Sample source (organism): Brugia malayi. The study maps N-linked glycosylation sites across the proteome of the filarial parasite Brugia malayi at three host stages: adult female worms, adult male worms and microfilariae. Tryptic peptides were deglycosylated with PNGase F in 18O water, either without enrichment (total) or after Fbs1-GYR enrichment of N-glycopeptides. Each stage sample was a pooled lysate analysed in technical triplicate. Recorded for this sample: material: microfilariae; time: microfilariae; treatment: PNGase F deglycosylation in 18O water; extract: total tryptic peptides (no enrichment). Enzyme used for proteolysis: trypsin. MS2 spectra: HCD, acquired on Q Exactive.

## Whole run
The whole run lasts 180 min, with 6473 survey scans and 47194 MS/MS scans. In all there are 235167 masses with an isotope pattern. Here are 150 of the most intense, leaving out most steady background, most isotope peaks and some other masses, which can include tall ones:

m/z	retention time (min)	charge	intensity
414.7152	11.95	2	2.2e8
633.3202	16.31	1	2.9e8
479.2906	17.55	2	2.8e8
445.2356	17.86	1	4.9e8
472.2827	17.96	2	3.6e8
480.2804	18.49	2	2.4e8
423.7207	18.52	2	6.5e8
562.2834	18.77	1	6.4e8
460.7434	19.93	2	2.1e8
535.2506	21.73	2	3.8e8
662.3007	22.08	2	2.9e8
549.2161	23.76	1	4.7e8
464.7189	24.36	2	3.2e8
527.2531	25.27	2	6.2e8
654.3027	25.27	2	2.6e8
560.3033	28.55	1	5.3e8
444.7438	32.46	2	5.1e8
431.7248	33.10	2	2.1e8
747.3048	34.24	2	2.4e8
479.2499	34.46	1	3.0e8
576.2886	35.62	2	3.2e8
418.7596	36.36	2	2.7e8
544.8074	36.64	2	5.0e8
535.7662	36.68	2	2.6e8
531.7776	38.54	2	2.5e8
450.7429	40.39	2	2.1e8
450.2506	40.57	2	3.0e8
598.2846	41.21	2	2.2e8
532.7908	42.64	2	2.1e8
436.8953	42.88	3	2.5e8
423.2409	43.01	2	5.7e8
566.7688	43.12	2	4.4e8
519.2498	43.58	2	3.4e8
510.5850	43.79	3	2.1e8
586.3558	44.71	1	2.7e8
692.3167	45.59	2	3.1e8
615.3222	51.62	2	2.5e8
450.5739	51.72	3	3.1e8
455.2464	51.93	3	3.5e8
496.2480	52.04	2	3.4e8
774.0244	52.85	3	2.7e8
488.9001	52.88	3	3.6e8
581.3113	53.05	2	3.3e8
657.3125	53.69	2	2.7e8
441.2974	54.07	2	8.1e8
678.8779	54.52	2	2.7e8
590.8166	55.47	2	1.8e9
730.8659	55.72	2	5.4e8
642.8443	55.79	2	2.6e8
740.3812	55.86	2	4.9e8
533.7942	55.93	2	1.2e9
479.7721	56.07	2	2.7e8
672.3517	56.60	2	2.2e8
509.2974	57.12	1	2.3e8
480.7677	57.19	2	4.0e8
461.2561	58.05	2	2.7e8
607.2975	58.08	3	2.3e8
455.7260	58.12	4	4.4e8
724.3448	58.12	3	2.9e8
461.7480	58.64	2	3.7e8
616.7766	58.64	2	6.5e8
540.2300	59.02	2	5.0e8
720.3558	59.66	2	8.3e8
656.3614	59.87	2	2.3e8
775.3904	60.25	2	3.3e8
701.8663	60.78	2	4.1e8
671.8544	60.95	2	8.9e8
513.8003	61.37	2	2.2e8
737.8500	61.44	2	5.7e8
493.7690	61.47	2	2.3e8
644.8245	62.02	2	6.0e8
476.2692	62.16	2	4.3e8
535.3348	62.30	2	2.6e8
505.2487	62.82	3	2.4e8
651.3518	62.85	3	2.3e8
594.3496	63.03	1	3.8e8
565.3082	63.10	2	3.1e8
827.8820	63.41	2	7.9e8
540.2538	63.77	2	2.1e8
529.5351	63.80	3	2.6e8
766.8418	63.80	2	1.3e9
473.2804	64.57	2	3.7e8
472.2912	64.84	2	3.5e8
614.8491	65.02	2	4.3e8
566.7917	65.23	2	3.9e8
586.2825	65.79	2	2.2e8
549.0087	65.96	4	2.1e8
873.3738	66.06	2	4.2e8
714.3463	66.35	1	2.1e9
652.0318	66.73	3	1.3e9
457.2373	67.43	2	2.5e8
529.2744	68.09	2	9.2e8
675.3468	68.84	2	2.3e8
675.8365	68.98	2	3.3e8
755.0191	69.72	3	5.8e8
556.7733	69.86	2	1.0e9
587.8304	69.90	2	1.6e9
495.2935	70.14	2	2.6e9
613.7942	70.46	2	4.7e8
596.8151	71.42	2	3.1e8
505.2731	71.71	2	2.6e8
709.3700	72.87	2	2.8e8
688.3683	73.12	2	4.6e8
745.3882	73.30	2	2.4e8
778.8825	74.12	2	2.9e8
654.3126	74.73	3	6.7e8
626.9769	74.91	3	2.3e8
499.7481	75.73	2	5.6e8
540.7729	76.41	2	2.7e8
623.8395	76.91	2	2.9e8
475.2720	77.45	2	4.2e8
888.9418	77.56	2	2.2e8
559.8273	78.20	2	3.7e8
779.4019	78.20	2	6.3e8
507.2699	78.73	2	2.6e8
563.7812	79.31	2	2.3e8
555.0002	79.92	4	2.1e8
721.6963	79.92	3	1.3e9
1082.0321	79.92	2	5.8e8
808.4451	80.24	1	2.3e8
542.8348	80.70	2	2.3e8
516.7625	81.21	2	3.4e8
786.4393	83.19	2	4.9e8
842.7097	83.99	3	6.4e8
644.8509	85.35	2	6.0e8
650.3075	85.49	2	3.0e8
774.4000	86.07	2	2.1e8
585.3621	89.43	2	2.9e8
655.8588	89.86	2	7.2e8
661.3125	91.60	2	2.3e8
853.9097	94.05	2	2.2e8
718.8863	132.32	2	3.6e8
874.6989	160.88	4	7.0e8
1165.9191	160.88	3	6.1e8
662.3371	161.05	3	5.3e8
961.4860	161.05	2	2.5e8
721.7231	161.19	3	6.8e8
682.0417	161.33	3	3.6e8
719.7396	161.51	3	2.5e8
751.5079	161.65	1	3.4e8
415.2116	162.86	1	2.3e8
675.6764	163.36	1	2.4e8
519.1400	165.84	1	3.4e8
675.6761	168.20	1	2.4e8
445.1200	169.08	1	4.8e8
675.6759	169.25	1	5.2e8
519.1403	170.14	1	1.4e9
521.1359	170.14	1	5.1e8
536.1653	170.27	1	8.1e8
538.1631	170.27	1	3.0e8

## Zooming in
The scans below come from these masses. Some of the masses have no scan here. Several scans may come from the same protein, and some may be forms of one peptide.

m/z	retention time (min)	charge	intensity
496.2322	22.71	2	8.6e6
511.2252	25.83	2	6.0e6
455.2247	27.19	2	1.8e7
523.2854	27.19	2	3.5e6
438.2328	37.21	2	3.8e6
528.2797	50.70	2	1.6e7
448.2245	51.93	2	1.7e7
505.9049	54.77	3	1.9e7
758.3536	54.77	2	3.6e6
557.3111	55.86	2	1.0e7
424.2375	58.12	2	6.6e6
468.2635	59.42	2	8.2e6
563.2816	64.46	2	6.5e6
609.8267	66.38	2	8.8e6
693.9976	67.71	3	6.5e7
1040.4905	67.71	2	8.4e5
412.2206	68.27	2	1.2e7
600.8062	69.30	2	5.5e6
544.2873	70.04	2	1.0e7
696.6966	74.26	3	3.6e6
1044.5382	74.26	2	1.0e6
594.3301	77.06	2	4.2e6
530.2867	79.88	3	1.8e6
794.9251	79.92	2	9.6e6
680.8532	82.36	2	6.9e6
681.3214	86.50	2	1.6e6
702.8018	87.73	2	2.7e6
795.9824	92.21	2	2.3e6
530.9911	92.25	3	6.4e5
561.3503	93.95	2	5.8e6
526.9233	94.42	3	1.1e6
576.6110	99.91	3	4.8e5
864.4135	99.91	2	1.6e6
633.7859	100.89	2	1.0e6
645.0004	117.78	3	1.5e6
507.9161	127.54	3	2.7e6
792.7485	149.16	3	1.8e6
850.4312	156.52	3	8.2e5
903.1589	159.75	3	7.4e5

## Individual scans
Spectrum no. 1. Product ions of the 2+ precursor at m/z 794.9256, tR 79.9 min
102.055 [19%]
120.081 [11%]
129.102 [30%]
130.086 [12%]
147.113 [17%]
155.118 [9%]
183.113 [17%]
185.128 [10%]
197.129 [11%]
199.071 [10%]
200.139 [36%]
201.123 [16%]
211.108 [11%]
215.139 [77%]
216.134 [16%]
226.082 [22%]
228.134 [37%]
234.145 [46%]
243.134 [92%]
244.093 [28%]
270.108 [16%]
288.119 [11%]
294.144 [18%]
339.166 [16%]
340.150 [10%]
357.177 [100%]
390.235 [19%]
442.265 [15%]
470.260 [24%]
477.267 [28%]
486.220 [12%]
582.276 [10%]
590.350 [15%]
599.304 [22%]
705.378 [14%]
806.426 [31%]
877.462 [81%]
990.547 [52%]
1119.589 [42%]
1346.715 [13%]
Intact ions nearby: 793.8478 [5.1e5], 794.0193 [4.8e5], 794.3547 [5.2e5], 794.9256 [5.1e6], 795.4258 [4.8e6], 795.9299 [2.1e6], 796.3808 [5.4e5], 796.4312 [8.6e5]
Sequence: IENLEIATDLSGVSK - very high
Protein: Bm6851, isoform c (bma-rbm-39, A0A0K0JPW3)
Peak identities: b3 357.18, b2 243.13, y9 877.46, a2 215.14, y10 990.55, y2 234.15, y11 1119.59, int NL 228.13, int NL-CO 200.14, y8 806.43, y1-H2O 129.10, y5 477.27, int EN 244.09, b4 470.26, b5 599.30, int EN-H2O 226.08, y4 390.24, Imm-E 102.06, y1 147.11, int LS-H2O 183.11, int LS 201.12, b3-H2O 339.17, int ATD-H2O 270.11, y2-H2O 216.13, y6 590.35, a4 442.27, y7 705.38, y13 1346.72, int ENLE 486.22, y1-NH3 130.09, int ATD 288.12, b5-NH3 582.28, b3-NH3 340.15, int IA 185.13

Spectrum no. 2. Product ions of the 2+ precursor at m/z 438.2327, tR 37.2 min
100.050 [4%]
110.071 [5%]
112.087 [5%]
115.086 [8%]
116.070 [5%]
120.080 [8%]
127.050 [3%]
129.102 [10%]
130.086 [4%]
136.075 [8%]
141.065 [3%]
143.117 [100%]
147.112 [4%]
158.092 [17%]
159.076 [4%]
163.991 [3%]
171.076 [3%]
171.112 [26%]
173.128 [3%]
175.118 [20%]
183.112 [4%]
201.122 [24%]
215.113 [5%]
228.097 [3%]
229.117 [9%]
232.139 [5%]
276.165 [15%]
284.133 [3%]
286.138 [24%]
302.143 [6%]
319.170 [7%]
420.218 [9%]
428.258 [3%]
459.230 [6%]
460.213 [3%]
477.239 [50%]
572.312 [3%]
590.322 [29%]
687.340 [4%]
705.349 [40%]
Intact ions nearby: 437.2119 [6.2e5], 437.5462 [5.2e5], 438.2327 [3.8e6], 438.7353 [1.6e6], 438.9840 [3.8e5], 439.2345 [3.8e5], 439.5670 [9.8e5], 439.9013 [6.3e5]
Sequence: GIDLGTSGR - very high
Protein: Bm6851, isoform c (bma-rbm-39, A0A0K0JPW3)
Peak identities: a2 143.12, y5 477.24, y7 705.35, y6 590.32, b2 171.11, int ID-CO 201.12, b3 286.14, y1 175.12, y1-NH3 158.09, y4 420.22, int ID 229.12, y3 319.17, y3-NH3 302.14, y5-H2O 459.23, Imm-R-NH3 112.09, y2-NH3 215.11, y2 232.14, y7-H2O 687.34, int GT 159.08, y6-H2O 572.31, y5-NH3 460.21, int GT-H2O 141.07

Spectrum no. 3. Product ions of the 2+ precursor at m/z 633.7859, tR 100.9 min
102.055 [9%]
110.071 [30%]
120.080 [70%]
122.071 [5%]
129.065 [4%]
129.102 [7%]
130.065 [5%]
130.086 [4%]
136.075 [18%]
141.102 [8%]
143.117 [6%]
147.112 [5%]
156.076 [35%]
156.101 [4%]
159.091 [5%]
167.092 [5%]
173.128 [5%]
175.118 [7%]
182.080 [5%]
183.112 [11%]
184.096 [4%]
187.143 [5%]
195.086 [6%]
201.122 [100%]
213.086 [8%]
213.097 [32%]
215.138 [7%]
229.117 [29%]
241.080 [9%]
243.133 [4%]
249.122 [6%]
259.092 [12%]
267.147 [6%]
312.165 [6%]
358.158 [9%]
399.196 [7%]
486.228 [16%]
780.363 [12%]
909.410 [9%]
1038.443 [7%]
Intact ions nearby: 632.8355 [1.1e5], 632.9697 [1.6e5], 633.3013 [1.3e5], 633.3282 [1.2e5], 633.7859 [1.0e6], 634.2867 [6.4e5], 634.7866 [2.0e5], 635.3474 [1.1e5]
Sequence: DLEEFFSSVGH - very high
Protein: Bm6851, isoform c (bma-rbm-39, A0A0K0JPW3)
Peak identities: a2 201.12, Imm-F 120.08, y1 156.08, y2 213.10, Imm-H 110.07, b2 229.12, y5 486.23, y7 780.36, int EE 259.09, int EE-H2O 241.08, Imm-E 102.06, y8 909.41, b3 358.16, int LE-CO 215.14, y9 1038.44, y4 399.20, y2-H2O 195.09, y3 312.17, int LE 243.13

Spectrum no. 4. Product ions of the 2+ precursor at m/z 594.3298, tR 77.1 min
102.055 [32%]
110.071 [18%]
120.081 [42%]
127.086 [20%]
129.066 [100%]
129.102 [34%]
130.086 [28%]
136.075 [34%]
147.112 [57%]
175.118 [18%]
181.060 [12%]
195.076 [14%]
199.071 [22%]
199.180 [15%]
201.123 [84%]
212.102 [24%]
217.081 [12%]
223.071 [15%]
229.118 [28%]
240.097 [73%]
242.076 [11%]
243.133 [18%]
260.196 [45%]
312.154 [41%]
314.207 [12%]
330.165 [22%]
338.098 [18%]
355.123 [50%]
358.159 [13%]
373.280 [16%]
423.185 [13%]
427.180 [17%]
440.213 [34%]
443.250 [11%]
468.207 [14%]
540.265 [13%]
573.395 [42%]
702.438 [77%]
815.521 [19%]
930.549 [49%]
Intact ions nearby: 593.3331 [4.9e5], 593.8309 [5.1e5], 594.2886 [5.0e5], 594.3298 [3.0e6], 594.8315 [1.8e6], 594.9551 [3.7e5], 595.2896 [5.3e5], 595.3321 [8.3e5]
Sequence: EQDIESLIIK - very high
Protein: PAZ domain containing protein (Bm4557, A0A7I4KHG5)
Peak identities: int SL 201.12, y6 702.44, b2-H2O 240.10, y1 147.11, b3-H2O 355.12, y8 930.55, y2 260.20, y5 573.40, int IES-H2O 312.15, y1-H2O 129.10, a1 102.06, int DI 229.12, y1-NH3 130.09, int ES-H2O 199.07, int IES 330.17, y7 815.52, int IE 243.13, y3 373.28, b4-H2O 468.21, int DIE 358.16, int ES 217.08, int SLI 314.21, int IESL 443.25

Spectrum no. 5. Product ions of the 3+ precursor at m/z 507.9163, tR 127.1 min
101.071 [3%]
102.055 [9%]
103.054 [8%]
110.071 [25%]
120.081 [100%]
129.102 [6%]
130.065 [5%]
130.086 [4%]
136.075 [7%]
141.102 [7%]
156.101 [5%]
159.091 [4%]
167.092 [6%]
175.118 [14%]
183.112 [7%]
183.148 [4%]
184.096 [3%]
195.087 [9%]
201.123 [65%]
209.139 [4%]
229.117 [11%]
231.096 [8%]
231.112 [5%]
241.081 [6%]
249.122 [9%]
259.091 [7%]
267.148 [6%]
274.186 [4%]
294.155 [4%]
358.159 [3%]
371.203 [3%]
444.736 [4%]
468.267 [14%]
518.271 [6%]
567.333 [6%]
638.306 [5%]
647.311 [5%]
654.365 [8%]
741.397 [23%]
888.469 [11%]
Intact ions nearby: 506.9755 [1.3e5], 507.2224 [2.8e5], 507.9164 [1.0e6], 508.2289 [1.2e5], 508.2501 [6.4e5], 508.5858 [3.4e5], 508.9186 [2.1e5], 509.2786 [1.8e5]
Against scan 3, the neutral mass is about 255.17 Da heavier. Shared peaks include that scan's b2 and b3. Shifted by that mass: scan 3's y2 to 468.27 (y4 here), y3 to 567.33 (y5 here), y4 to 654.37 (y6 here), y5 to 741.40 (y7 here).
Sequence: DLEEFFSSVGHVR - very high
Protein: Bm6851, isoform c (bma-rbm-39, A0A0K0JPW3)
Peak identities: Imm-F 120.08, a2 201.12, Imm-H 110.07, y7 741.40, y4 468.27, y1 175.12, b2 229.12, y8 888.47, int GH 195.09, Imm-E 102.06, y6 654.37, int EE-CO 231.10, int EE 259.09, int EE-H2O 241.08, y5 567.33, int GH-CO 167.09, y9++ 518.27, y11++ 647.31, y11-H2O++ 638.31, y2 274.19, int VGH 294.16, y8++ 444.74, y7++ 371.20, b3 358.16

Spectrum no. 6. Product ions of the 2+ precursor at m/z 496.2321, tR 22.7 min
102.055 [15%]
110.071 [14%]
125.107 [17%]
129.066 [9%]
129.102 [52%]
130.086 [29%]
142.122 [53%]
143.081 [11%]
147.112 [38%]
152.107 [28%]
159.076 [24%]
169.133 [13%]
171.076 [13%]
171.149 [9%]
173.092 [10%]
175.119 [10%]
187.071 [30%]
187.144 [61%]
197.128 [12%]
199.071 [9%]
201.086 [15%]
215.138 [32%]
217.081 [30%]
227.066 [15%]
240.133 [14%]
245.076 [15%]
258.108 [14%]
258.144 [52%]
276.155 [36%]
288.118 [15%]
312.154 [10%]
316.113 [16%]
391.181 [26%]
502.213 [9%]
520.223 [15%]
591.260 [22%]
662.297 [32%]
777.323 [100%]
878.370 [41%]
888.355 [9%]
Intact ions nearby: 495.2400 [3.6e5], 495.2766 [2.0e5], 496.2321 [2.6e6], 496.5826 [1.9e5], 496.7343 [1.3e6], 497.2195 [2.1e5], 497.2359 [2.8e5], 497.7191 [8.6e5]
Sequence: LTDAAEDEK - very high
Protein: ATP synthase subunit d, mitochondrial (Bma-atp-5, A0A0J9XXH7)
Peak identities: y7 777.32, a2 187.14, y2-H2O 258.14, y1-H2O 129.10, y8 878.37, y1 147.11, y2 276.16, y6 662.30, b2 215.14, int TD 217.08, int DA 187.07, y1-NH3 130.09, y3 391.18, int DA-CO 159.08, y5 591.26, int AED 316.11, y4 520.22, Imm-E 102.06, int ED-H2O 227.07, int AE 201.09, int TDA 288.12, int ED 245.08, int DAA 258.11, b2-H2O 197.13, int AA 143.08, b3-H2O 312.15, int AE-CO 173.09, int TD-H2O 199.07, y4-H2O 502.21

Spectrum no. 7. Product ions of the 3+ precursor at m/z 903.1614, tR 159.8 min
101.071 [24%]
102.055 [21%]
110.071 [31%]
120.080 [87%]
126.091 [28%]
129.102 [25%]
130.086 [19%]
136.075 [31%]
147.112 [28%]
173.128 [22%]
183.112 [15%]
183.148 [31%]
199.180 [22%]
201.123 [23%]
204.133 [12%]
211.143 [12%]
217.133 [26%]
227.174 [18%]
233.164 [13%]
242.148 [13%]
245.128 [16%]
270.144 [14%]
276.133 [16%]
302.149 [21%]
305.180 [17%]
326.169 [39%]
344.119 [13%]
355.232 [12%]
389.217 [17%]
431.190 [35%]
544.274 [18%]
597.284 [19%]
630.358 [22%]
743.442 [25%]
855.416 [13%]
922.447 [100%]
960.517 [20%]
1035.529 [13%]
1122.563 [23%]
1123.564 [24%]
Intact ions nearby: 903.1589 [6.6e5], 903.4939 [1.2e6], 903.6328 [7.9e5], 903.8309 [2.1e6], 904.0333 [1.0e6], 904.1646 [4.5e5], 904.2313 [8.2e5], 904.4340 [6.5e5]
Sequence: ILQAGFIPFGEIVSISIPLDYETGK - high
Protein: Peptidyl-prolyl cis-trans isomerase E (bma-cyn-13, A0A0K0JRV2)
Peak identities: y8 922.45, Imm-F 120.08, int PLD 326.17, int PFGE 431.19, Imm-Y 136.08, int IP-CO 183.15, y1 147.11, int PF-CO 217.13, b7 743.44, y1-H2O 129.10, y10 13C 1123.56, Imm-Q 101.07, int SI 201.12, y10 1122.56, int SI-CO 173.13, a2 199.18, b6 630.36, Imm-E 102.06, int PFG 302.15, y1-NH3 130.09, y5 597.28, int PFGEI 544.27, b2 227.17, int AGFI 389.22, y3 305.18, int AGF 276.13, int PF 245.13, int SI-H2O 183.11, y9 1035.53, int LQ 242.15, y2 204.13, b3 355.23, int IP 211.14

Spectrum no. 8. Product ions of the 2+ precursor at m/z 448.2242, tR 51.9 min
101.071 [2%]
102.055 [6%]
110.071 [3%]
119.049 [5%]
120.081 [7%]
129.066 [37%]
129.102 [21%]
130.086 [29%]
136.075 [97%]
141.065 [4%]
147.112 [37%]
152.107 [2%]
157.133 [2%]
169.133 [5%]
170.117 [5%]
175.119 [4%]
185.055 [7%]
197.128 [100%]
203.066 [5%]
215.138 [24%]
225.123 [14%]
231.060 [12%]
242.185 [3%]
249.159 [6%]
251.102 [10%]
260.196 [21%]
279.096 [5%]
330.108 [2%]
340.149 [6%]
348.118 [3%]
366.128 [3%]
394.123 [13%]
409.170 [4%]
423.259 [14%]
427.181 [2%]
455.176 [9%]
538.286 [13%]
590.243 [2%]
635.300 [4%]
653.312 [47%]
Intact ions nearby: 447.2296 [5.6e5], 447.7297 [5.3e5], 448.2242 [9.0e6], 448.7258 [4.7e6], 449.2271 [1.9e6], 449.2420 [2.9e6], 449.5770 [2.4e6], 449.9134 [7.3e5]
Sequence: EIDDYLK - very high
Protein: ATP synthase subunit d, mitochondrial (Bma-atp-5, A0A0J9XXH7)
Peak identities: Imm-Y 136.08, y5 653.31, y1 147.11, y1-NH3 130.09, a2 215.14, y1-H2O 129.10, y2 260.20, b2-H2O 225.12, y3 423.26, y4 538.29, int DDY 394.12, int DD 231.06, int DY-CO 251.10, b4-H2O 455.18, b3-H2O 340.15, a1 102.06, int DD-CO 203.07, int DY 279.10, y5-H2O 635.30, y2-H2O 242.19

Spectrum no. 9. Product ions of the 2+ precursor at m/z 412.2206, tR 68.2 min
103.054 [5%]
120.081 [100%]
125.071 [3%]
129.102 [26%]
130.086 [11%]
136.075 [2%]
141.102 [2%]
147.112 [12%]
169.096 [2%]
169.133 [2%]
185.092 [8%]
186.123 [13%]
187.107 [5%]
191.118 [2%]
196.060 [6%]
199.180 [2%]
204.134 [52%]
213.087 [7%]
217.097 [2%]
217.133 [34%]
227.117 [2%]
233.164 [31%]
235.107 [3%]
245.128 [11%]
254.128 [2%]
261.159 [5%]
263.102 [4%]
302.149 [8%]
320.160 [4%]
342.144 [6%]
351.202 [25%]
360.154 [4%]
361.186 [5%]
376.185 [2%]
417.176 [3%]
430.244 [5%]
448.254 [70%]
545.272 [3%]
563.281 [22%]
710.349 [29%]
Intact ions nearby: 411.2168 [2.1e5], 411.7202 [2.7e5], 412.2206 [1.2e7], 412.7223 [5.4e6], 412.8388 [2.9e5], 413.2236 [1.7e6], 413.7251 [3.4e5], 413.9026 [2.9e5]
Sequence: IFDPFGK - very high
Protein: Bm6851, isoform c (bma-rbm-39, A0A0K0JPW3)
Peak identities: Imm-F 120.08, y4 448.25, y2 204.13, int PF-CO 217.13, a2 233.16, y6 710.35, y1-H2O 129.10, y3 351.20, y5 563.28, y2-H2O 186.12, y1 147.11, int PF 245.13, y1-NH3 130.09, int PFG 302.15, int DP-CO 185.09, int DP 213.09, b2 261.16, y4-H2O 430.24, y2-NH3 187.11, int FDP 360.15, int FD 263.10, y5-H2O 545.27, int DPFG 417.18, int FD-CO 235.11, b3 376.19

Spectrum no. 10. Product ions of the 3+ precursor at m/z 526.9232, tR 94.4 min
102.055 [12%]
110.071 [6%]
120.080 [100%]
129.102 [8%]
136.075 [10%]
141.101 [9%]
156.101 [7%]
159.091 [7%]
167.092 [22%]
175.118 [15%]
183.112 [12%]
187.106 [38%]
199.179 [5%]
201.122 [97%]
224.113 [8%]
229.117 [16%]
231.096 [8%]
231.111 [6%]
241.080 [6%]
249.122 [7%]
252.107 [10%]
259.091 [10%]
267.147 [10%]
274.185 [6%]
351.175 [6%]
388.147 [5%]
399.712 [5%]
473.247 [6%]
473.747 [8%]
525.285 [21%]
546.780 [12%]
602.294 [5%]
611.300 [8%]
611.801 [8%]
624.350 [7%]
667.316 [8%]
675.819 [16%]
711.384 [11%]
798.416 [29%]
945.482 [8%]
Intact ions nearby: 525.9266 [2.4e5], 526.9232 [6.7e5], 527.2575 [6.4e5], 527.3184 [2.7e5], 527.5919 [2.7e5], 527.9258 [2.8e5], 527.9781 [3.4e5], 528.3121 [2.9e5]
Compared with scan 5, this peptide measures about 57.02 Da heavier. The peaks in common include scan 5's b2, y1 and y2. Moved by the same mass, divided by the ion's charge: that scan's y4 to 525.29, y5 to 624.35, y6 to 711.38, y7 to 798.42, y7++ to 399.71.
Sequence: DLEEFFSSVGH(+57.02)VR - moderate
Protein: Bm6851, isoform c (bma-rbm-39, A0A0K0JPW3), if the peptide is right
Peak identities: Imm-F 120.08, a2 201.12, int SV 187.11, y7 798.42, y4 525.29, b2 229.12, y11++ 675.82, y1 175.12, y9++ 546.78, Imm-E 102.06, y6 711.38, int GH(+57.02) 252.11, int EE 259.09, y8 945.48, int EE-CO 231.10, y10++ 13C 611.80, y10++ 611.30, int GH(+57.02)-CO 224.11, y5 624.35, int EE-H2O 241.08, int VGH(+57.02) 351.18, y8++ 473.25, y2 274.19, Imm-H 110.07, y7++ 399.71, y10-H2O++ 602.29

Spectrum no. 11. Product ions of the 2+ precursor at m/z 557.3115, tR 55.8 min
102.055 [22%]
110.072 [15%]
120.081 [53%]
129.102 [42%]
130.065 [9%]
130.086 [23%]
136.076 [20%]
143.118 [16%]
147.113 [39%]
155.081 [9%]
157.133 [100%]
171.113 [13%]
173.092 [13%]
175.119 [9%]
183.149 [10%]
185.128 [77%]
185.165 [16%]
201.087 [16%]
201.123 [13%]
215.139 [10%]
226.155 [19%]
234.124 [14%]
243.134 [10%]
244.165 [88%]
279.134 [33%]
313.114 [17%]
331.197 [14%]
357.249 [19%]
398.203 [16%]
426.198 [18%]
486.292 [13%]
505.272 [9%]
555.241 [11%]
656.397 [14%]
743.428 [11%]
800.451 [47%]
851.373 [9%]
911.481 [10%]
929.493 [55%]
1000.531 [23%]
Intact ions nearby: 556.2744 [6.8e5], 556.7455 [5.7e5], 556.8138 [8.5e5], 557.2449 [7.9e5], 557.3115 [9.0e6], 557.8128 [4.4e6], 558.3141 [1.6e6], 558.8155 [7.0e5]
Sequence: LAEGSGLELPK - very high
Protein: Bm6851, isoform c (bma-rbm-39, A0A0K0JPW3)
Peak identities: a2 157.13, y2 244.17, b2 185.13, y9 929.49, y8 800.45, y1-H2O 129.10, y1 147.11, y1-NH3 130.09, y10 1000.53, Imm-E 102.06, y3 357.25, y2-H2O 226.16, int GL-CO 143.12, int AE 201.09, y6 656.40, y4 486.29, int GL 171.11, int AE-CO 173.09, y7 743.43, int LE 243.13, int LE-CO 215.14, y9-H2O 911.48

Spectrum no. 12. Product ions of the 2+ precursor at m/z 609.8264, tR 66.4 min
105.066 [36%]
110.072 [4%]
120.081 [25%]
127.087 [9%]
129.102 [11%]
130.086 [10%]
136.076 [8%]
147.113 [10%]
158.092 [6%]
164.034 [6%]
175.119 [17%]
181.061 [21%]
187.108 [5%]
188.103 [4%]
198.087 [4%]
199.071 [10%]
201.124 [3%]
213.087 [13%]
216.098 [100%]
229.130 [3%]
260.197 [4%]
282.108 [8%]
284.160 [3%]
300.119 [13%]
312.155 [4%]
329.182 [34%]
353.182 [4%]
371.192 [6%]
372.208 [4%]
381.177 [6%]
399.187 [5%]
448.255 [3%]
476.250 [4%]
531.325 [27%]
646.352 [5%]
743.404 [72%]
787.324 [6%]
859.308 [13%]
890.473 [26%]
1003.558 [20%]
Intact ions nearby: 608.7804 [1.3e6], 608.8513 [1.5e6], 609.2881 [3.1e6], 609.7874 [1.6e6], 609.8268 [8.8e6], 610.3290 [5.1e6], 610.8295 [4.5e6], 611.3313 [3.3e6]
Sequence: SQLFPDSVVAR - very high
Protein: Bm6851, isoform c (bma-rbm-39, A0A0K0JPW3)
Peak identities: b2 216.10, y7 743.40, b3 329.18, y5 531.33, y8 890.47, Imm-F 120.08, y9 1003.56, y1 175.12, int PD 213.09, int PDS 300.12, b2-NH3 199.07, int PDS-H2O 282.11, y1-NH3 158.09, int PDSV 399.19, y6 646.35, int SV 187.11, b3-NH3 312.16, y7++ 372.21, b2-H2O 198.09, a2 188.10, b4 476.25, a4 448.26, y2-NH3 229.13

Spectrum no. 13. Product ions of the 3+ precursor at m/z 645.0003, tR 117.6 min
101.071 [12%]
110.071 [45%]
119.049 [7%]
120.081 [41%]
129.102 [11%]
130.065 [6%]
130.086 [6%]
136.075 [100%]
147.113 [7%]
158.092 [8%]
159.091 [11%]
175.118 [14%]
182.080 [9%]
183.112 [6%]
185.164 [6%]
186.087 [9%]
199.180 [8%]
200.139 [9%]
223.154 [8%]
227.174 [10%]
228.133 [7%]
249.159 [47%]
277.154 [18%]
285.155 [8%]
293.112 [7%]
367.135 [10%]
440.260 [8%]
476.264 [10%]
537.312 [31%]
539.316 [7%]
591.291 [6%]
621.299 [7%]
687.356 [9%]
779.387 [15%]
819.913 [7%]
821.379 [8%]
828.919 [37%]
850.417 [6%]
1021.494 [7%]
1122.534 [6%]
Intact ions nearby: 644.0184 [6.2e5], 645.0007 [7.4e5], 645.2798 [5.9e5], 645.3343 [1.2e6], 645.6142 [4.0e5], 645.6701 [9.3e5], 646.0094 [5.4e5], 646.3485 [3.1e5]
Sequence: LYVGQLHTSITEDMLGR - very high
Protein: Bm6851, isoform c (bma-rbm-39, A0A0K0JPW3)
Peak identities: Imm-Y 136.08, a2 249.16, Imm-H 110.07, y15++ 828.92, b2 277.15, y14++ 779.39, y1 175.12, Imm-Q 101.07, y4 476.26, int GQ 186.09, y7 821.38, y1-NH3 158.09, int VGQ 285.16, y11-H2O++ 621.30, y9 1021.49, y15-H2O++ 819.91, y10 1122.53, y5 591.29

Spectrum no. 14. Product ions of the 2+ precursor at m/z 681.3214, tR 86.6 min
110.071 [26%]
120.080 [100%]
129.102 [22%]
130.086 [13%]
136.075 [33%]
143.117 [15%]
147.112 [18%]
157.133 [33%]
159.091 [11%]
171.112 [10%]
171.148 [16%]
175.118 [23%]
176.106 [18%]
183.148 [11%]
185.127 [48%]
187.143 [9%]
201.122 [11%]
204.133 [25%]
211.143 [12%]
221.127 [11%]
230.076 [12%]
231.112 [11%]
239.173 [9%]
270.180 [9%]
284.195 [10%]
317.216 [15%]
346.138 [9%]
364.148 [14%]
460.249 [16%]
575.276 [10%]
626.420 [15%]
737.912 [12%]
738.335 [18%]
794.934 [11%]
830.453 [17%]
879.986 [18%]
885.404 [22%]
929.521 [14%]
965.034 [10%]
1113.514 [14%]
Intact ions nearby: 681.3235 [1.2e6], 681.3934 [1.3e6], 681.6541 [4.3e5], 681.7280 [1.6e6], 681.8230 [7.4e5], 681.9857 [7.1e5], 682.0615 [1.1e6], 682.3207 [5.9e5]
Sequence: FTDLFYDAVDR - very high
Protein: Nuclear transport factor 2 (bma-nxt-1, A0A0K0JQN4)
Peak identities: Imm-F 120.08, Imm-Y 136.08, y1 175.12, y7 885.40, y6 738.34, y4 460.25, y9 1113.51, b3 364.15, a2 221.13, b2-H2O 231.11, y5 575.28, b3-H2O 346.14

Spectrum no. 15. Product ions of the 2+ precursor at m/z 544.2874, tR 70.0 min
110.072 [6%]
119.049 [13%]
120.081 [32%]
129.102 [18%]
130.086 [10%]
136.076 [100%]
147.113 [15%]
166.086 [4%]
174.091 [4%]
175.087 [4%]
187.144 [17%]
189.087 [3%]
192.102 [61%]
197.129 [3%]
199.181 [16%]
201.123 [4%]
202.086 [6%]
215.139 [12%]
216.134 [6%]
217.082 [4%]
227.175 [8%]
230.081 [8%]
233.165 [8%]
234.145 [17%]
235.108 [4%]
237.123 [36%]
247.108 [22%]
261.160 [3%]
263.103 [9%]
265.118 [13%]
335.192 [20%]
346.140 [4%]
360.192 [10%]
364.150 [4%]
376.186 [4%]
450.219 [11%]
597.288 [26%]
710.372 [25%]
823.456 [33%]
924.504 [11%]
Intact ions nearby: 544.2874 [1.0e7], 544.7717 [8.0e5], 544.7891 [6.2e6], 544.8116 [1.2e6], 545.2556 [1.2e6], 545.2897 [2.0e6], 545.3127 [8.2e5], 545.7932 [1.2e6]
Sequence: YTLLFDTSK - very high
Protein: PAZ domain containing protein (Bm4557, A0A7I4KHG5)
Peak identities: Imm-Y 136.08, a2 237.12, y7 823.46, Imm-F 120.08, y5 597.29, y6 710.37, b2-H2O 247.11, y3 335.19, y1-H2O 129.10, int TL-CO 187.14, y2 234.15, int LL-CO 199.18, y1 147.11, b2 265.12, int TL 215.14, y4 450.22, y8 924.50, b3-H2O 360.19, y1-NH3 130.09, int FD 263.10, int LL 227.18, int LF-CO 233.17, y2-H2O 216.13, int DT 217.08, int FD-CO 235.11, int LFD 376.19, int FDT-H2O 346.14, int FDT 364.15, int LF 261.16, int TL-H2O 197.13, int TS 189.09

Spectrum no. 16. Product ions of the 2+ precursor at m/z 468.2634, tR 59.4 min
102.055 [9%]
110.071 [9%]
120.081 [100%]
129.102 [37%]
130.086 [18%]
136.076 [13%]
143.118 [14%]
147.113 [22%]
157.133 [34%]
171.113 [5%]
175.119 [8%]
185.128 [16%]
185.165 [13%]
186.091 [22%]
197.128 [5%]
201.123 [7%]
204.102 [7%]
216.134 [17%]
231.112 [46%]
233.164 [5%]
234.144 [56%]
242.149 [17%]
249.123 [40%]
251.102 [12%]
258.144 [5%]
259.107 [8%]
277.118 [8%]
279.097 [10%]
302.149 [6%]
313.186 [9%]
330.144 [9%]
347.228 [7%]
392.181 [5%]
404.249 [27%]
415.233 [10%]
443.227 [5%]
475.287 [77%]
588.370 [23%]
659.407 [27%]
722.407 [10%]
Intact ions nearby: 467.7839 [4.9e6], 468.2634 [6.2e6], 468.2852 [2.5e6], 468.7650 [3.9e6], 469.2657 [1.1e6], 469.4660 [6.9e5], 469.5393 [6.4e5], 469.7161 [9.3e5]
Sequence: EFAIAGISK - very high
Protein: PAZ domain containing protein (Bm4557, A0A7I4KHG5)
Peak identities: Imm-F 120.08, y5 475.29, y2 234.14, a2 249.12, y1-H2O 129.10, int AI-CO 157.13, y7 659.41, y4 404.25, y6 588.37, y1 147.11, y1-NH3 130.09, y2-H2O 216.13, int IAG 242.15, int AI 185.13, int GI-CO 143.12, a1 102.06, int AIAG 313.19, b3-H2O 330.14, b2-H2O 259.11, b2 277.12, int IS 201.12, y3 347.23, int GIS 258.14, int GI 171.11, b4-H2O 443.23

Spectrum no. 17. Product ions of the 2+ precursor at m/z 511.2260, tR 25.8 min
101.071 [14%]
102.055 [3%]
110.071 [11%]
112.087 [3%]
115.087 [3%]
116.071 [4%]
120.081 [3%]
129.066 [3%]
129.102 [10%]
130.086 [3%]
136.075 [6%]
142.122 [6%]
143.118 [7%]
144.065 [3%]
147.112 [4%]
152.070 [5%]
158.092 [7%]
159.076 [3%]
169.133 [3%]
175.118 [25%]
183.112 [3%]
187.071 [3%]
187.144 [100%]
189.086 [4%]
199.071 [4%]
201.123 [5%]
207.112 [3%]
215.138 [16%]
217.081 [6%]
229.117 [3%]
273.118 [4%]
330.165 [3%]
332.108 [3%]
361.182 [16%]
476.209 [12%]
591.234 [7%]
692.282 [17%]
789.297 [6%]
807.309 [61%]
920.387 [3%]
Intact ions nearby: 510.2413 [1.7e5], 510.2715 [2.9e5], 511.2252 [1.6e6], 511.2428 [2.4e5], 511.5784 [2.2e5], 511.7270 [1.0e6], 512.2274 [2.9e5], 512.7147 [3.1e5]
Sequence: TLDTDDADR - very high
Protein: Bm6851, isoform c (bma-rbm-39, A0A0K0JPW3)
Peak identities: a2 187.14, y7 807.31, y1 175.12, y6 692.28, b2 215.14, y3 361.18, y4 476.21, y1-NH3 158.09, y5 591.23, y7-H2O 789.30, int DT 217.08, int LD-CO 201.12, int DT-H2O 199.07, y2-NH3 273.12, int DT-CO 189.09, b3 330.17, int DA-CO 159.08, Imm-R-NH3 112.09, int LD 229.12, int DA 187.07, int DTD 332.11, y8 920.39

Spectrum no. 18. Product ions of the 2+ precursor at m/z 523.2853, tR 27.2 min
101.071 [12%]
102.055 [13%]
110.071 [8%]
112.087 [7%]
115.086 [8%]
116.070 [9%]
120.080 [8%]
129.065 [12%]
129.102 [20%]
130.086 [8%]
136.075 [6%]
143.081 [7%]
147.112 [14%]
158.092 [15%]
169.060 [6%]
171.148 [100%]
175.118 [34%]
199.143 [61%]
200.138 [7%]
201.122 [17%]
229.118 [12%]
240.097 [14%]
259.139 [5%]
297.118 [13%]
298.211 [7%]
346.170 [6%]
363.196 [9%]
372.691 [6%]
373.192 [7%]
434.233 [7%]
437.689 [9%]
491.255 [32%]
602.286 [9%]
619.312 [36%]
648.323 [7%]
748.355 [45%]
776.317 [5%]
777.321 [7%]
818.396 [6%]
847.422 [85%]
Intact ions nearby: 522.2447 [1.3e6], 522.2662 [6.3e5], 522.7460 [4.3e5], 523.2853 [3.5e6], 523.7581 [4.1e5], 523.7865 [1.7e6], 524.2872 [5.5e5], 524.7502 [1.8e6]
Sequence: VVVEQGASTR - very high
Protein: Bm10884 (Bm1_40995, A0A1U7F238)
Peak identities: a2 171.15, y8 847.42, b2 199.14, y7 748.36, y6 619.31, y1 175.12, y5 491.26, int VE-CO 201.12, y1-NH3 158.09, Imm-E 102.06, int GA 129.07, Imm-Q 101.07, int VE 229.12, y3 363.20, y6-NH3 602.29, Imm-R-NH3 112.09, b3 298.21, y4 434.23, y3-NH3 346.17, y2-NH3 259.14

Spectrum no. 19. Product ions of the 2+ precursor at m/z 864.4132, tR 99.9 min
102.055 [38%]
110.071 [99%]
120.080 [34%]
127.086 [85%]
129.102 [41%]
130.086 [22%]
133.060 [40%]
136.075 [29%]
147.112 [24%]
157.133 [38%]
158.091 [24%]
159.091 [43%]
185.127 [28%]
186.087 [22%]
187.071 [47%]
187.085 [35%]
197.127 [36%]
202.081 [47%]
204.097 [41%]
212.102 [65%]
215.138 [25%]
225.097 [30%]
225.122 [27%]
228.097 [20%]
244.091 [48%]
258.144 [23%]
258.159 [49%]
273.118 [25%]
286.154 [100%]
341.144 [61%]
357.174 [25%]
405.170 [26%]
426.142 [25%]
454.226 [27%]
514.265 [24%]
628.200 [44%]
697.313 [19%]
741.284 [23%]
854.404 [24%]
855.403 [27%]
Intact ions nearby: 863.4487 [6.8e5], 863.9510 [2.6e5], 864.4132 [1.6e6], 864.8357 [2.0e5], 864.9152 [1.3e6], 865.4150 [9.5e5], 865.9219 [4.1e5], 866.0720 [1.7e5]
Sequence: (+42.01)-MDHSDLVAELGEIEK - high
Protein: BMA-GFI-2 (Bma-gfi-2, A0A0K0JFZ2)
Peak identities: Imm-H 110.07, b5 628.20, y1-H2O 129.10, Imm-E 102.06, prec-H2O++ 855.40, b3 426.14, y1 147.11, y2-H2O 258.14, b6 741.28, y1-NH3 130.09

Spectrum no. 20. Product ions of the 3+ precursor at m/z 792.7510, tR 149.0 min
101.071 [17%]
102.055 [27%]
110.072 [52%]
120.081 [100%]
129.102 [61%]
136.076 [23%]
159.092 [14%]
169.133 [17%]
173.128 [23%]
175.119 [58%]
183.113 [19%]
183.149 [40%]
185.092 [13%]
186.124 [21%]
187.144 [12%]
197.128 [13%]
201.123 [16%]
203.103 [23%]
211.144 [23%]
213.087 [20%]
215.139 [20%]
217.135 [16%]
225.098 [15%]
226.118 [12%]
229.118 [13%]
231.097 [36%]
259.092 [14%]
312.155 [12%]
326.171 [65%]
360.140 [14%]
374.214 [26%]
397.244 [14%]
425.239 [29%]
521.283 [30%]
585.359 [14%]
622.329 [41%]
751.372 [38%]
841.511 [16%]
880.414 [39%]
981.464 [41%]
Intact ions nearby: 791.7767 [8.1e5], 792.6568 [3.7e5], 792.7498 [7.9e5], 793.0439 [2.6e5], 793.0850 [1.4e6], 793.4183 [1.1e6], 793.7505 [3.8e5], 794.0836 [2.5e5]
Sequence: GKPLDVITVTEELTEETFAQR - high
Protein: UBX domain-containing protein 4 (Bma-ubxn-4, A0A4E9F808)
Peak identities: Imm-F 120.08, int PLD 326.17, y1 175.12, y5 622.33, y8 981.46, y7 880.41, y6 751.37, y4 521.28, int PLDV 425.24, Imm-E 102.06, y3 374.21, b2 186.12, Imm-Q 101.07, int TEE 360.14

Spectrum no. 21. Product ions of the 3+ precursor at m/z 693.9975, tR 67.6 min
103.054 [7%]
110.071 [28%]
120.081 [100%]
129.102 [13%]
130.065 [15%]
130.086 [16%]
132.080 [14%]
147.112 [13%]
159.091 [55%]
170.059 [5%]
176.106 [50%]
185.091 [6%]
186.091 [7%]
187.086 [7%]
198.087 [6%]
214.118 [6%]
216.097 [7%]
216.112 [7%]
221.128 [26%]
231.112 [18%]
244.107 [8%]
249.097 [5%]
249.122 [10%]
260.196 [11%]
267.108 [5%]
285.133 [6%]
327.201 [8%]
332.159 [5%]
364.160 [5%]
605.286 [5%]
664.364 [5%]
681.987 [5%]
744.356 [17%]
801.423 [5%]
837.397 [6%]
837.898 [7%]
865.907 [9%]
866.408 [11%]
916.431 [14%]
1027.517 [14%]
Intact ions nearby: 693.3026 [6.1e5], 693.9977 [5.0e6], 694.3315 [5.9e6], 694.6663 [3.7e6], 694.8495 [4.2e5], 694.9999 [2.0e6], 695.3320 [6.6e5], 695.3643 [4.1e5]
Sequence: FTTGWGSTNTPEHFQELK - very high
Protein: ATP synthase subunit d, mitochondrial (Bma-atp-5, A0A0J9XXH7)
Peak identities: Imm-F 120.08, Imm-W 159.09, Imm-H 110.07, a2 221.13, b2-H2O 231.11, y13++ 744.36, y1-NH3 130.09, y8 1027.52, y16++ 916.43, y1 147.11, y1-H2O 129.10, y15++ 13C 866.41, y2 260.20, b2 249.12, y15++ 865.91, int GW 244.11, int TN 216.10, int GW-CO 216.11, y14++ 13C 837.90, int TN-H2O 198.09, int HF 285.13, y14++ 837.40, y5 664.36, int EH 267.11, b3-H2O 332.16, int PEH 364.16, y6 801.42, int EH-H2O 249.10

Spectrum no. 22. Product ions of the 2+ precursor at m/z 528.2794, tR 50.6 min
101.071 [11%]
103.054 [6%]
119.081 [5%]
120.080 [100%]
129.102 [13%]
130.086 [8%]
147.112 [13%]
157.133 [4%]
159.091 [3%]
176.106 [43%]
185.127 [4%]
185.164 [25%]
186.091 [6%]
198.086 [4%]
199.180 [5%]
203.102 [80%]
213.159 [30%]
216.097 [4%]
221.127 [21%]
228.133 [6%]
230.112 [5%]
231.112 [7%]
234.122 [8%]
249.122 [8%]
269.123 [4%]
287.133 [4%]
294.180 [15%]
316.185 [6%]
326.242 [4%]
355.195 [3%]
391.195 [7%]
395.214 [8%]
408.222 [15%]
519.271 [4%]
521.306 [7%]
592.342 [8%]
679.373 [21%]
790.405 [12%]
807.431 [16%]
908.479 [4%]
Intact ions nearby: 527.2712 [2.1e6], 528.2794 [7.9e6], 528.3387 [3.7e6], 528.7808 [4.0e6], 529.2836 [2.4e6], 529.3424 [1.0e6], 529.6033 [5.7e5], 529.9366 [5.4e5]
Sequence: FTQSAINFK - very high
Protein: ATP synthase subunit d, mitochondrial (Bma-atp-5, A0A0J9XXH7)
Peak identities: Imm-F 120.08, a2 221.13, y6 679.37, y7 807.43, y2 294.18, y3 408.22, y1-H2O 129.10, y1 147.11, y7-NH3 790.41, Imm-Q 101.07, b2 249.12, y1-NH3 130.09, y7-H2O++ 395.21, y5 592.34, y4 521.31, b2-H2O 231.11, y3-NH3 391.20, int IN 228.13, int TQ 230.11, int QS-H2O 198.09, int AI-CO 157.13, y8 908.48, int QS 216.10, prec-H2O++ 519.27, int QSA-H2O 269.12, int AI 185.13, int QSA 287.13

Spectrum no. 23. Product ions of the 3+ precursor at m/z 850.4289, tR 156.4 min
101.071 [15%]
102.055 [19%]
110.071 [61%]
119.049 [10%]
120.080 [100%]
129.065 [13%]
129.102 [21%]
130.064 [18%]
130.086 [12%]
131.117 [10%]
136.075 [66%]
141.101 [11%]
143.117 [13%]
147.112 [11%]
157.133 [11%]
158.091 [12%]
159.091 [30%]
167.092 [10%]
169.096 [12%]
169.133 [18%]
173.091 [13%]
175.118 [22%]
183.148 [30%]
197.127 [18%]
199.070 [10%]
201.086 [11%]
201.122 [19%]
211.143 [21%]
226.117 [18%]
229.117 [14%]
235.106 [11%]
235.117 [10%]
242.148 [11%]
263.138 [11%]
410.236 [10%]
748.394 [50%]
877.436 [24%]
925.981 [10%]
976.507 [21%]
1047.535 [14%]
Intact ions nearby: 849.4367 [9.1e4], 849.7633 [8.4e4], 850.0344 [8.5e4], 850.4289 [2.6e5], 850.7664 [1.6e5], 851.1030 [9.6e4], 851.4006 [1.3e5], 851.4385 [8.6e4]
Sequence: SC(+57.02)QPIAQILGYAEAAVEPVEFTR - low
Protein: Acetyl-CoA acyltransferases family protein (Bm13843, A0A0R3RE11), if the peptide is right
Peak identities: Imm-F 120.08, Imm-Y 136.08, y6 748.39, y7 877.44, y1 175.12, y8 976.51, Imm-E 102.06, Imm-Q 101.07, y9 1047.54, y1-NH3 158.09, int AAV 242.15, int QPIA 410.24

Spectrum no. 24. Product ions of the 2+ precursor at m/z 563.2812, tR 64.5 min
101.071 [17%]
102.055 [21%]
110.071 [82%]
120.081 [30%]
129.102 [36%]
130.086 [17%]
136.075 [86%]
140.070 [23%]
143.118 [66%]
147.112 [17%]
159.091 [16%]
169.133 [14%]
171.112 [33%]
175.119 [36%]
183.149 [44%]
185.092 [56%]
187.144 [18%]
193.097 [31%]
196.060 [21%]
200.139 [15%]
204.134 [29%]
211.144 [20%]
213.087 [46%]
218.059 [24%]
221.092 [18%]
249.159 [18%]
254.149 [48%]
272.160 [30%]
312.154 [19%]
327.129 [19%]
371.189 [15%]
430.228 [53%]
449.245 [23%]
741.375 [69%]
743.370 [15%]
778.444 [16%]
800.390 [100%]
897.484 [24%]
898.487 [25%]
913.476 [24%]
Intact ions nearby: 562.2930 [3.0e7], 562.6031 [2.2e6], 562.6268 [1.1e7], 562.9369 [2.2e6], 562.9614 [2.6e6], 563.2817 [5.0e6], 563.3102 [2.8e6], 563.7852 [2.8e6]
Sequence: DPIGYEYIR - very high
Protein: PAZ domain containing protein (Bm4557, A0A7I4KHG5)
Peak identities: y6 800.39, Imm-Y 136.08, a2 185.09, b2 213.09, y1 175.12, y7 913.48, Imm-E 102.06, y5 743.37

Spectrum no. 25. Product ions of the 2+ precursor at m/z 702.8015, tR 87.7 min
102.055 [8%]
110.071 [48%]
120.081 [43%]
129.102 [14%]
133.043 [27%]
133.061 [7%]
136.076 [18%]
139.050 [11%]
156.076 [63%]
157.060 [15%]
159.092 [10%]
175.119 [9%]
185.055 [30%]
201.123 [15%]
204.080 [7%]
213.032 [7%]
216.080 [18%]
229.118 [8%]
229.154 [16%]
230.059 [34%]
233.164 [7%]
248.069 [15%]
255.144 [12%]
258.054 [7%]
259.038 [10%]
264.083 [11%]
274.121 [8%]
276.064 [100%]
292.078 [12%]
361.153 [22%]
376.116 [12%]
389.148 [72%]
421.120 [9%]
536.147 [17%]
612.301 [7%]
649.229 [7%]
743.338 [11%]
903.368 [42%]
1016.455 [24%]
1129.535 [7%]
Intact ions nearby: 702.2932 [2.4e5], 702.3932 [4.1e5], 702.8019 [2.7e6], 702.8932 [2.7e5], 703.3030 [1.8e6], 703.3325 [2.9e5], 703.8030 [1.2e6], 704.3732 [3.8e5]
Sequence: unassigned

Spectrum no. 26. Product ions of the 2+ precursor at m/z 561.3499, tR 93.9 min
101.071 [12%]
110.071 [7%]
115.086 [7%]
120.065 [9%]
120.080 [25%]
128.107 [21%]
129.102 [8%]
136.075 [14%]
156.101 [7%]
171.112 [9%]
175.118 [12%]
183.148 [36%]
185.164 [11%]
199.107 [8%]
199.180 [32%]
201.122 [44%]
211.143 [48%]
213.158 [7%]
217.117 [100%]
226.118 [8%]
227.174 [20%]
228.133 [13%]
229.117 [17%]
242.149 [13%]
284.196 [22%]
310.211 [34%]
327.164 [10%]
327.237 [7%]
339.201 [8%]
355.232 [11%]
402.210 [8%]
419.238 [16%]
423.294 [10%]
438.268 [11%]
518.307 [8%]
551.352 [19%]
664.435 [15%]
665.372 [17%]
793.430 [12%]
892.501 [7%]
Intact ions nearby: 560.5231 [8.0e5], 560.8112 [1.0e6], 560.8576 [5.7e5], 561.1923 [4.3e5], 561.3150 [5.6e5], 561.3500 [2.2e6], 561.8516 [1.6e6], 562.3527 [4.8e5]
Sequence: LLGAPLVIQPT - very high
Protein: Bm6851, isoform c (bma-rbm-39, A0A0K0JPW3)
Peak identities: y2 217.12, int PLV 310.21, a2 199.18, b3 284.20, b2 227.17, int PLVIQ 551.35, b7 664.44, int LGA 242.15, Imm-Q 101.07, b4 355.23, int VIQP 438.27, y3-H2O 327.16, int PLVI 423.29, y1 120.07, int IQP 339.20, int GAP 226.12, y2-H2O 199.11, a4 327.24

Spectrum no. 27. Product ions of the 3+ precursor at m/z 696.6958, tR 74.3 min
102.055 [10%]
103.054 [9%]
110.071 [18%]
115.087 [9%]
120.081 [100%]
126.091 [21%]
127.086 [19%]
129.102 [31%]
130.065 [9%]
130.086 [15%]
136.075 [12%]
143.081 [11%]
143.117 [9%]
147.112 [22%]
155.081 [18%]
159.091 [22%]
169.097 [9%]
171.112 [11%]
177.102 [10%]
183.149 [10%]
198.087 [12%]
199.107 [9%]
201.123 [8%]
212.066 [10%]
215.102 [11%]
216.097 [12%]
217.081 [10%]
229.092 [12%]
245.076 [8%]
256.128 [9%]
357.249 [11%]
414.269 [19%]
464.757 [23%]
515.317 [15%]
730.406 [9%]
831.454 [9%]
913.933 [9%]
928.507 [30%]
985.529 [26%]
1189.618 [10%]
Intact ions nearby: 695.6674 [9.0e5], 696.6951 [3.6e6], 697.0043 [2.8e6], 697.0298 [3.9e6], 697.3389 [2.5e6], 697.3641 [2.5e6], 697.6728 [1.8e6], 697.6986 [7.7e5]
Sequence: AANNTVGGTLGFGPTNTTGPLK - high
Protein: Bm6851, isoform c (bma-rbm-39, A0A0K0JPW3)
Peak identities: Imm-F 120.08, y1-H2O 129.10, y9 928.51, y10 985.53, y9++ 464.76, y1 147.11, y4 414.27, int GP-CO 127.09, int GP 155.08, y5 515.32, y1-NH3 130.09, int NT-H2O 198.09, int NN 229.09, int NT 216.10, y3 357.25, int LG 171.11, b2 143.08, y12 1189.62, y8 831.45, y7 730.41, a2 115.09, int GPT 256.13, int PT 199.11, int LG-CO 143.12, int TV 201.12

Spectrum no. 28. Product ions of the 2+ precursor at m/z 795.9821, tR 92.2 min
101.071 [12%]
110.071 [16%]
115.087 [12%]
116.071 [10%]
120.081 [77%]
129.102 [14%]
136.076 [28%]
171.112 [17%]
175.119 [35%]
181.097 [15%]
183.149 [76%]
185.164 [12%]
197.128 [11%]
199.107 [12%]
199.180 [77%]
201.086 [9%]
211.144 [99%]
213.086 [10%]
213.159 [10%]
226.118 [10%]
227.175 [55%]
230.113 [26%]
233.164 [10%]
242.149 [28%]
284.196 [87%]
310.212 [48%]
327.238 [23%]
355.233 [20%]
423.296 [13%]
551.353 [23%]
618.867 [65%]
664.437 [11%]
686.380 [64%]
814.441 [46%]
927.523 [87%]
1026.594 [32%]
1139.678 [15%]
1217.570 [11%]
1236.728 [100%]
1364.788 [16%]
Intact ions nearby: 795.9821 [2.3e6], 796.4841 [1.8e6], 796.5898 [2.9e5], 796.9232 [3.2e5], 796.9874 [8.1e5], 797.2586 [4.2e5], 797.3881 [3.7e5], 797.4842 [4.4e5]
Relative to scan 26, this peptide measures about 469.26 Da heavier. Recurring here: that scan's b2, b3, b4 and b7. Shifted by that mass: that scan's y2 to 686.38 (y6 here).
Sequence: LLGAPLVIQPTLAER - very high
Protein: Bm6851, isoform c (bma-rbm-39, A0A0K0JPW3)
Peak identities: y11 1236.73, int PL 211.14, b3 284.20, y8 927.52, a2 199.18, int PL-CO 183.15, y11++ 618.87, y6 686.38, b2 227.18, int PLV 310.21, y7 814.44, y1 175.12, y9 1026.59, int IQ 242.15, int PLVIQ 551.35, a4 327.24, b4 355.23, int LG 171.11, y13 1364.79, y10 1139.68, int PT-H2O 181.10, int PLVI 423.30, int PT 199.11, Imm-Q 101.07, int LV-CO 185.16, b7 664.44, int QP 226.12, int LV 213.16, int AE 201.09

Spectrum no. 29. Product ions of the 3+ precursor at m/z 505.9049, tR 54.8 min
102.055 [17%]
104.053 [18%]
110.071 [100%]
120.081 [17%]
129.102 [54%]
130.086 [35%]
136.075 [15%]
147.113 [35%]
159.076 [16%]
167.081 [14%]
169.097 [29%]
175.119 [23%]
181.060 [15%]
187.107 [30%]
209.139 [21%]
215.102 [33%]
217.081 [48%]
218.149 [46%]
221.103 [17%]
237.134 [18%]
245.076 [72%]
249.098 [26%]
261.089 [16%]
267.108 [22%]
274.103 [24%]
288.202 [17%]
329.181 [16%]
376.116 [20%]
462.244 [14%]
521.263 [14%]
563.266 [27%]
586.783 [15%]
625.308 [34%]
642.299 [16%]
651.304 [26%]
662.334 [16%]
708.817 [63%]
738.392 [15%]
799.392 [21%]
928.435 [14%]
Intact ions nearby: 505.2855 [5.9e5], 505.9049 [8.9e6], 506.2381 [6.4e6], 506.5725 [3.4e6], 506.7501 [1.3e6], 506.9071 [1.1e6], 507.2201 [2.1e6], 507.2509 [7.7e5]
Sequence: VDEMLEHVTDEAK - very high
Protein: Polyprotein allergen nematode domain-containing protein (Bma-npa-1, A0A4E9FPK7)
Peak identities: Imm-H 110.07, int DE 245.08, y12++ 708.82, y1-H2O 129.10, int TD 217.08, y2 218.15, y1 147.11, y1-NH3 130.09, b2 215.10, a2 187.11, y5 563.27, int EH-H2O 249.10, y11++ 651.30, int EH 267.11, int HV-CO 209.14, y7 799.39, int DEM 376.12, int HV 237.13, Imm-M 104.05, Imm-E 102.06, int EM 261.09, y3-H2O 329.18, y11-H2O++ 642.30, y6 662.33, y10++ 586.78, y9++ 521.26, y8 928.44

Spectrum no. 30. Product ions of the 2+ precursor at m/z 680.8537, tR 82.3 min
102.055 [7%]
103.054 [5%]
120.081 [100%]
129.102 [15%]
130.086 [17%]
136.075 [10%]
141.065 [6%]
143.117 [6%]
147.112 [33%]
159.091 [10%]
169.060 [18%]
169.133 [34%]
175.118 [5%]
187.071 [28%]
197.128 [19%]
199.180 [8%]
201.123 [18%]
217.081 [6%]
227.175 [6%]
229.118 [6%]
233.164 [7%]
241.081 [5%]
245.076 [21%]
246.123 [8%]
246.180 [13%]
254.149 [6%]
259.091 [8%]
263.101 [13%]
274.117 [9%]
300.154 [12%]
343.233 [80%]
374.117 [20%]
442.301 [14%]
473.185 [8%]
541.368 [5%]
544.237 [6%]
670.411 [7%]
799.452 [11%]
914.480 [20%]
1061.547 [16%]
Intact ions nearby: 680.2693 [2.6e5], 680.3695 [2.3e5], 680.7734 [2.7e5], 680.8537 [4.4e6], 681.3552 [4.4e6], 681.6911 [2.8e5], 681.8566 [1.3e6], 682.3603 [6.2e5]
Sequence: EGLFDEEVVPVK - very high
Protein: Acetyl-CoA acyltransferases family protein (Bm13843, A0A0R3RE11)
Peak identities: Imm-F 120.08, y3 343.23, int VP-CO 169.13, y1 147.11, b2 187.07, int DE 245.08, int DEE 374.12, y8 914.48, int VP 197.13, int EV-CO 201.12, b2-H2O 169.06, y1-NH3 130.09, y9 1061.55, y1-H2O 129.10, y4 442.30, y2 246.18, int FD 263.10, b3 300.15, y7 799.45, int DEEV 473.19, int EE 259.09, a1 102.06, y6 670.41, int EV 229.12, int DE-CO 217.08, b5-H2O 544.24, int EE-H2O 241.08, y5 541.37

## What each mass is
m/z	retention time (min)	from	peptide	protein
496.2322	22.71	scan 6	LTDAAEDEK	Bma-atp-5
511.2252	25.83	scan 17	TLDTDDADR	bma-rbm-39
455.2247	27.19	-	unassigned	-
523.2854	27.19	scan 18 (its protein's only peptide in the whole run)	VVVEQGASTR	Bm10884 (A0A1U7F238) (rests on one peptide)
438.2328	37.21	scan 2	GIDLGTSGR	bma-rbm-39
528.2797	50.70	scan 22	FTQSAINFK	Bma-atp-5
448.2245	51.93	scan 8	EIDDYLK	Bma-atp-5
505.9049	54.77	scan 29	VDEMLEHVTDEAK	Bma-npa-1
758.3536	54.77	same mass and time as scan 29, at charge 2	VDEMLEHVTDEAK	Bma-npa-1
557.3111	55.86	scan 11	LAEGSGLELPK	bma-rbm-39
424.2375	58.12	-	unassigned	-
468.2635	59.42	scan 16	EFAIAGISK	PAZ domain containing protein (A0A7I4KHG5)
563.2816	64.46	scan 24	DPIGYEYIR	PAZ domain containing protein (A0A7I4KHG5)
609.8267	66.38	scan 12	SQLFPDSVVAR	bma-rbm-39
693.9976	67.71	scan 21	FTTGWGSTNTPEHFQELK	Bma-atp-5
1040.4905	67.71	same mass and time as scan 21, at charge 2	FTTGWGSTNTPEHFQELK	Bma-atp-5
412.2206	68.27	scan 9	IFDPFGK	bma-rbm-39
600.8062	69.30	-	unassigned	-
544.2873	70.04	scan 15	YTLLFDTSK	PAZ domain containing protein (A0A7I4KHG5)
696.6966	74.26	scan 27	AANNTVGGTLGFGPTNTTGPLK	bma-rbm-39
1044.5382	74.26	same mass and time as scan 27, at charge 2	AANNTVGGTLGFGPTNTTGPLK	bma-rbm-39
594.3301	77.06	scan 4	EQDIESLIIK	PAZ domain containing protein (A0A7I4KHG5)
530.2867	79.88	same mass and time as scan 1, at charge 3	IENLEIATDLSGVSK	bma-rbm-39
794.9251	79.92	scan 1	IENLEIATDLSGVSK	bma-rbm-39
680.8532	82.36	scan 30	EGLFDEEVVPVK	Acetyl-CoA acyltransferases family protein (A0A0R3RE11)
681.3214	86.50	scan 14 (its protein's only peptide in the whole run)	FTDLFYDAVDR	bma-nxt-1 (rests on one peptide)
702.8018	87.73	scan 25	unassigned	-
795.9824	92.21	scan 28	LLGAPLVIQPTLAER	bma-rbm-39
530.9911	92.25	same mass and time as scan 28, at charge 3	LLGAPLVIQPTLAER	bma-rbm-39
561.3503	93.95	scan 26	LLGAPLVIQPT	bma-rbm-39
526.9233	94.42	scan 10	DLEEFFSSVGH(+57.02)VR (uncertain)	bma-rbm-39, if the peptide is right
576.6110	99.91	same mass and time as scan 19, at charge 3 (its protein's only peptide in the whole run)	(+42.01)-MDHSDLVAELGEIEK	Bma-gfi-2 (rests on one peptide)
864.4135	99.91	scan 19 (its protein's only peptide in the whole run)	(+42.01)-MDHSDLVAELGEIEK	Bma-gfi-2 (rests on one peptide)
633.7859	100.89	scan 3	DLEEFFSSVGH	bma-rbm-39
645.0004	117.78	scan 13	LYVGQLHTSITEDMLGR	bma-rbm-39
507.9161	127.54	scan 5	DLEEFFSSVGHVR	bma-rbm-39
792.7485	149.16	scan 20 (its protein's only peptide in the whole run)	GKPLDVITVTEELTEETFAQR	Bma-ubxn-4 (rests on one peptide)
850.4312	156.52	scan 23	SC(+57.02)QPIAQILGYAEAAVEPVEFTR (uncertain)	Acetyl-CoA acyltransferases family protein (A0A0R3RE11), if the peptide is right
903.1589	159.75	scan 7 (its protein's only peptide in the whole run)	ILQAGFIPFGEIVSISIPLDYETGK	bma-cyn-13 (rests on one peptide)

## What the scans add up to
- Scans 1, 2, 3, 5, 9, 11, 12, 13, 17, 26, 27 and 28: 12 peptides of Bm6851, isoform c (bma-rbm-39, A0A0K0JPW3). These scans cover residues 288-300, 338-352, 355-415, 463-471, 473-481, 488-498 and 615-625 of its 646 residues. Scan 10 may belong here too.
- Scans 4, 15, 16 and 24: 4 peptides of PAZ domain containing protein (Bm4557, A0A7I4KHG5). These scans cover residues 338-346, 546-554, 558-567 and 838-846 of its 932 residues.
- Scans 6, 8, 21 and 22: 4 peptides of ATP synthase subunit d, mitochondrial (Bma-atp-5, A0A0J9XXH7). These scans cover residues 6-14, 92-98, 111-119 and 157-174 of its 191 residues.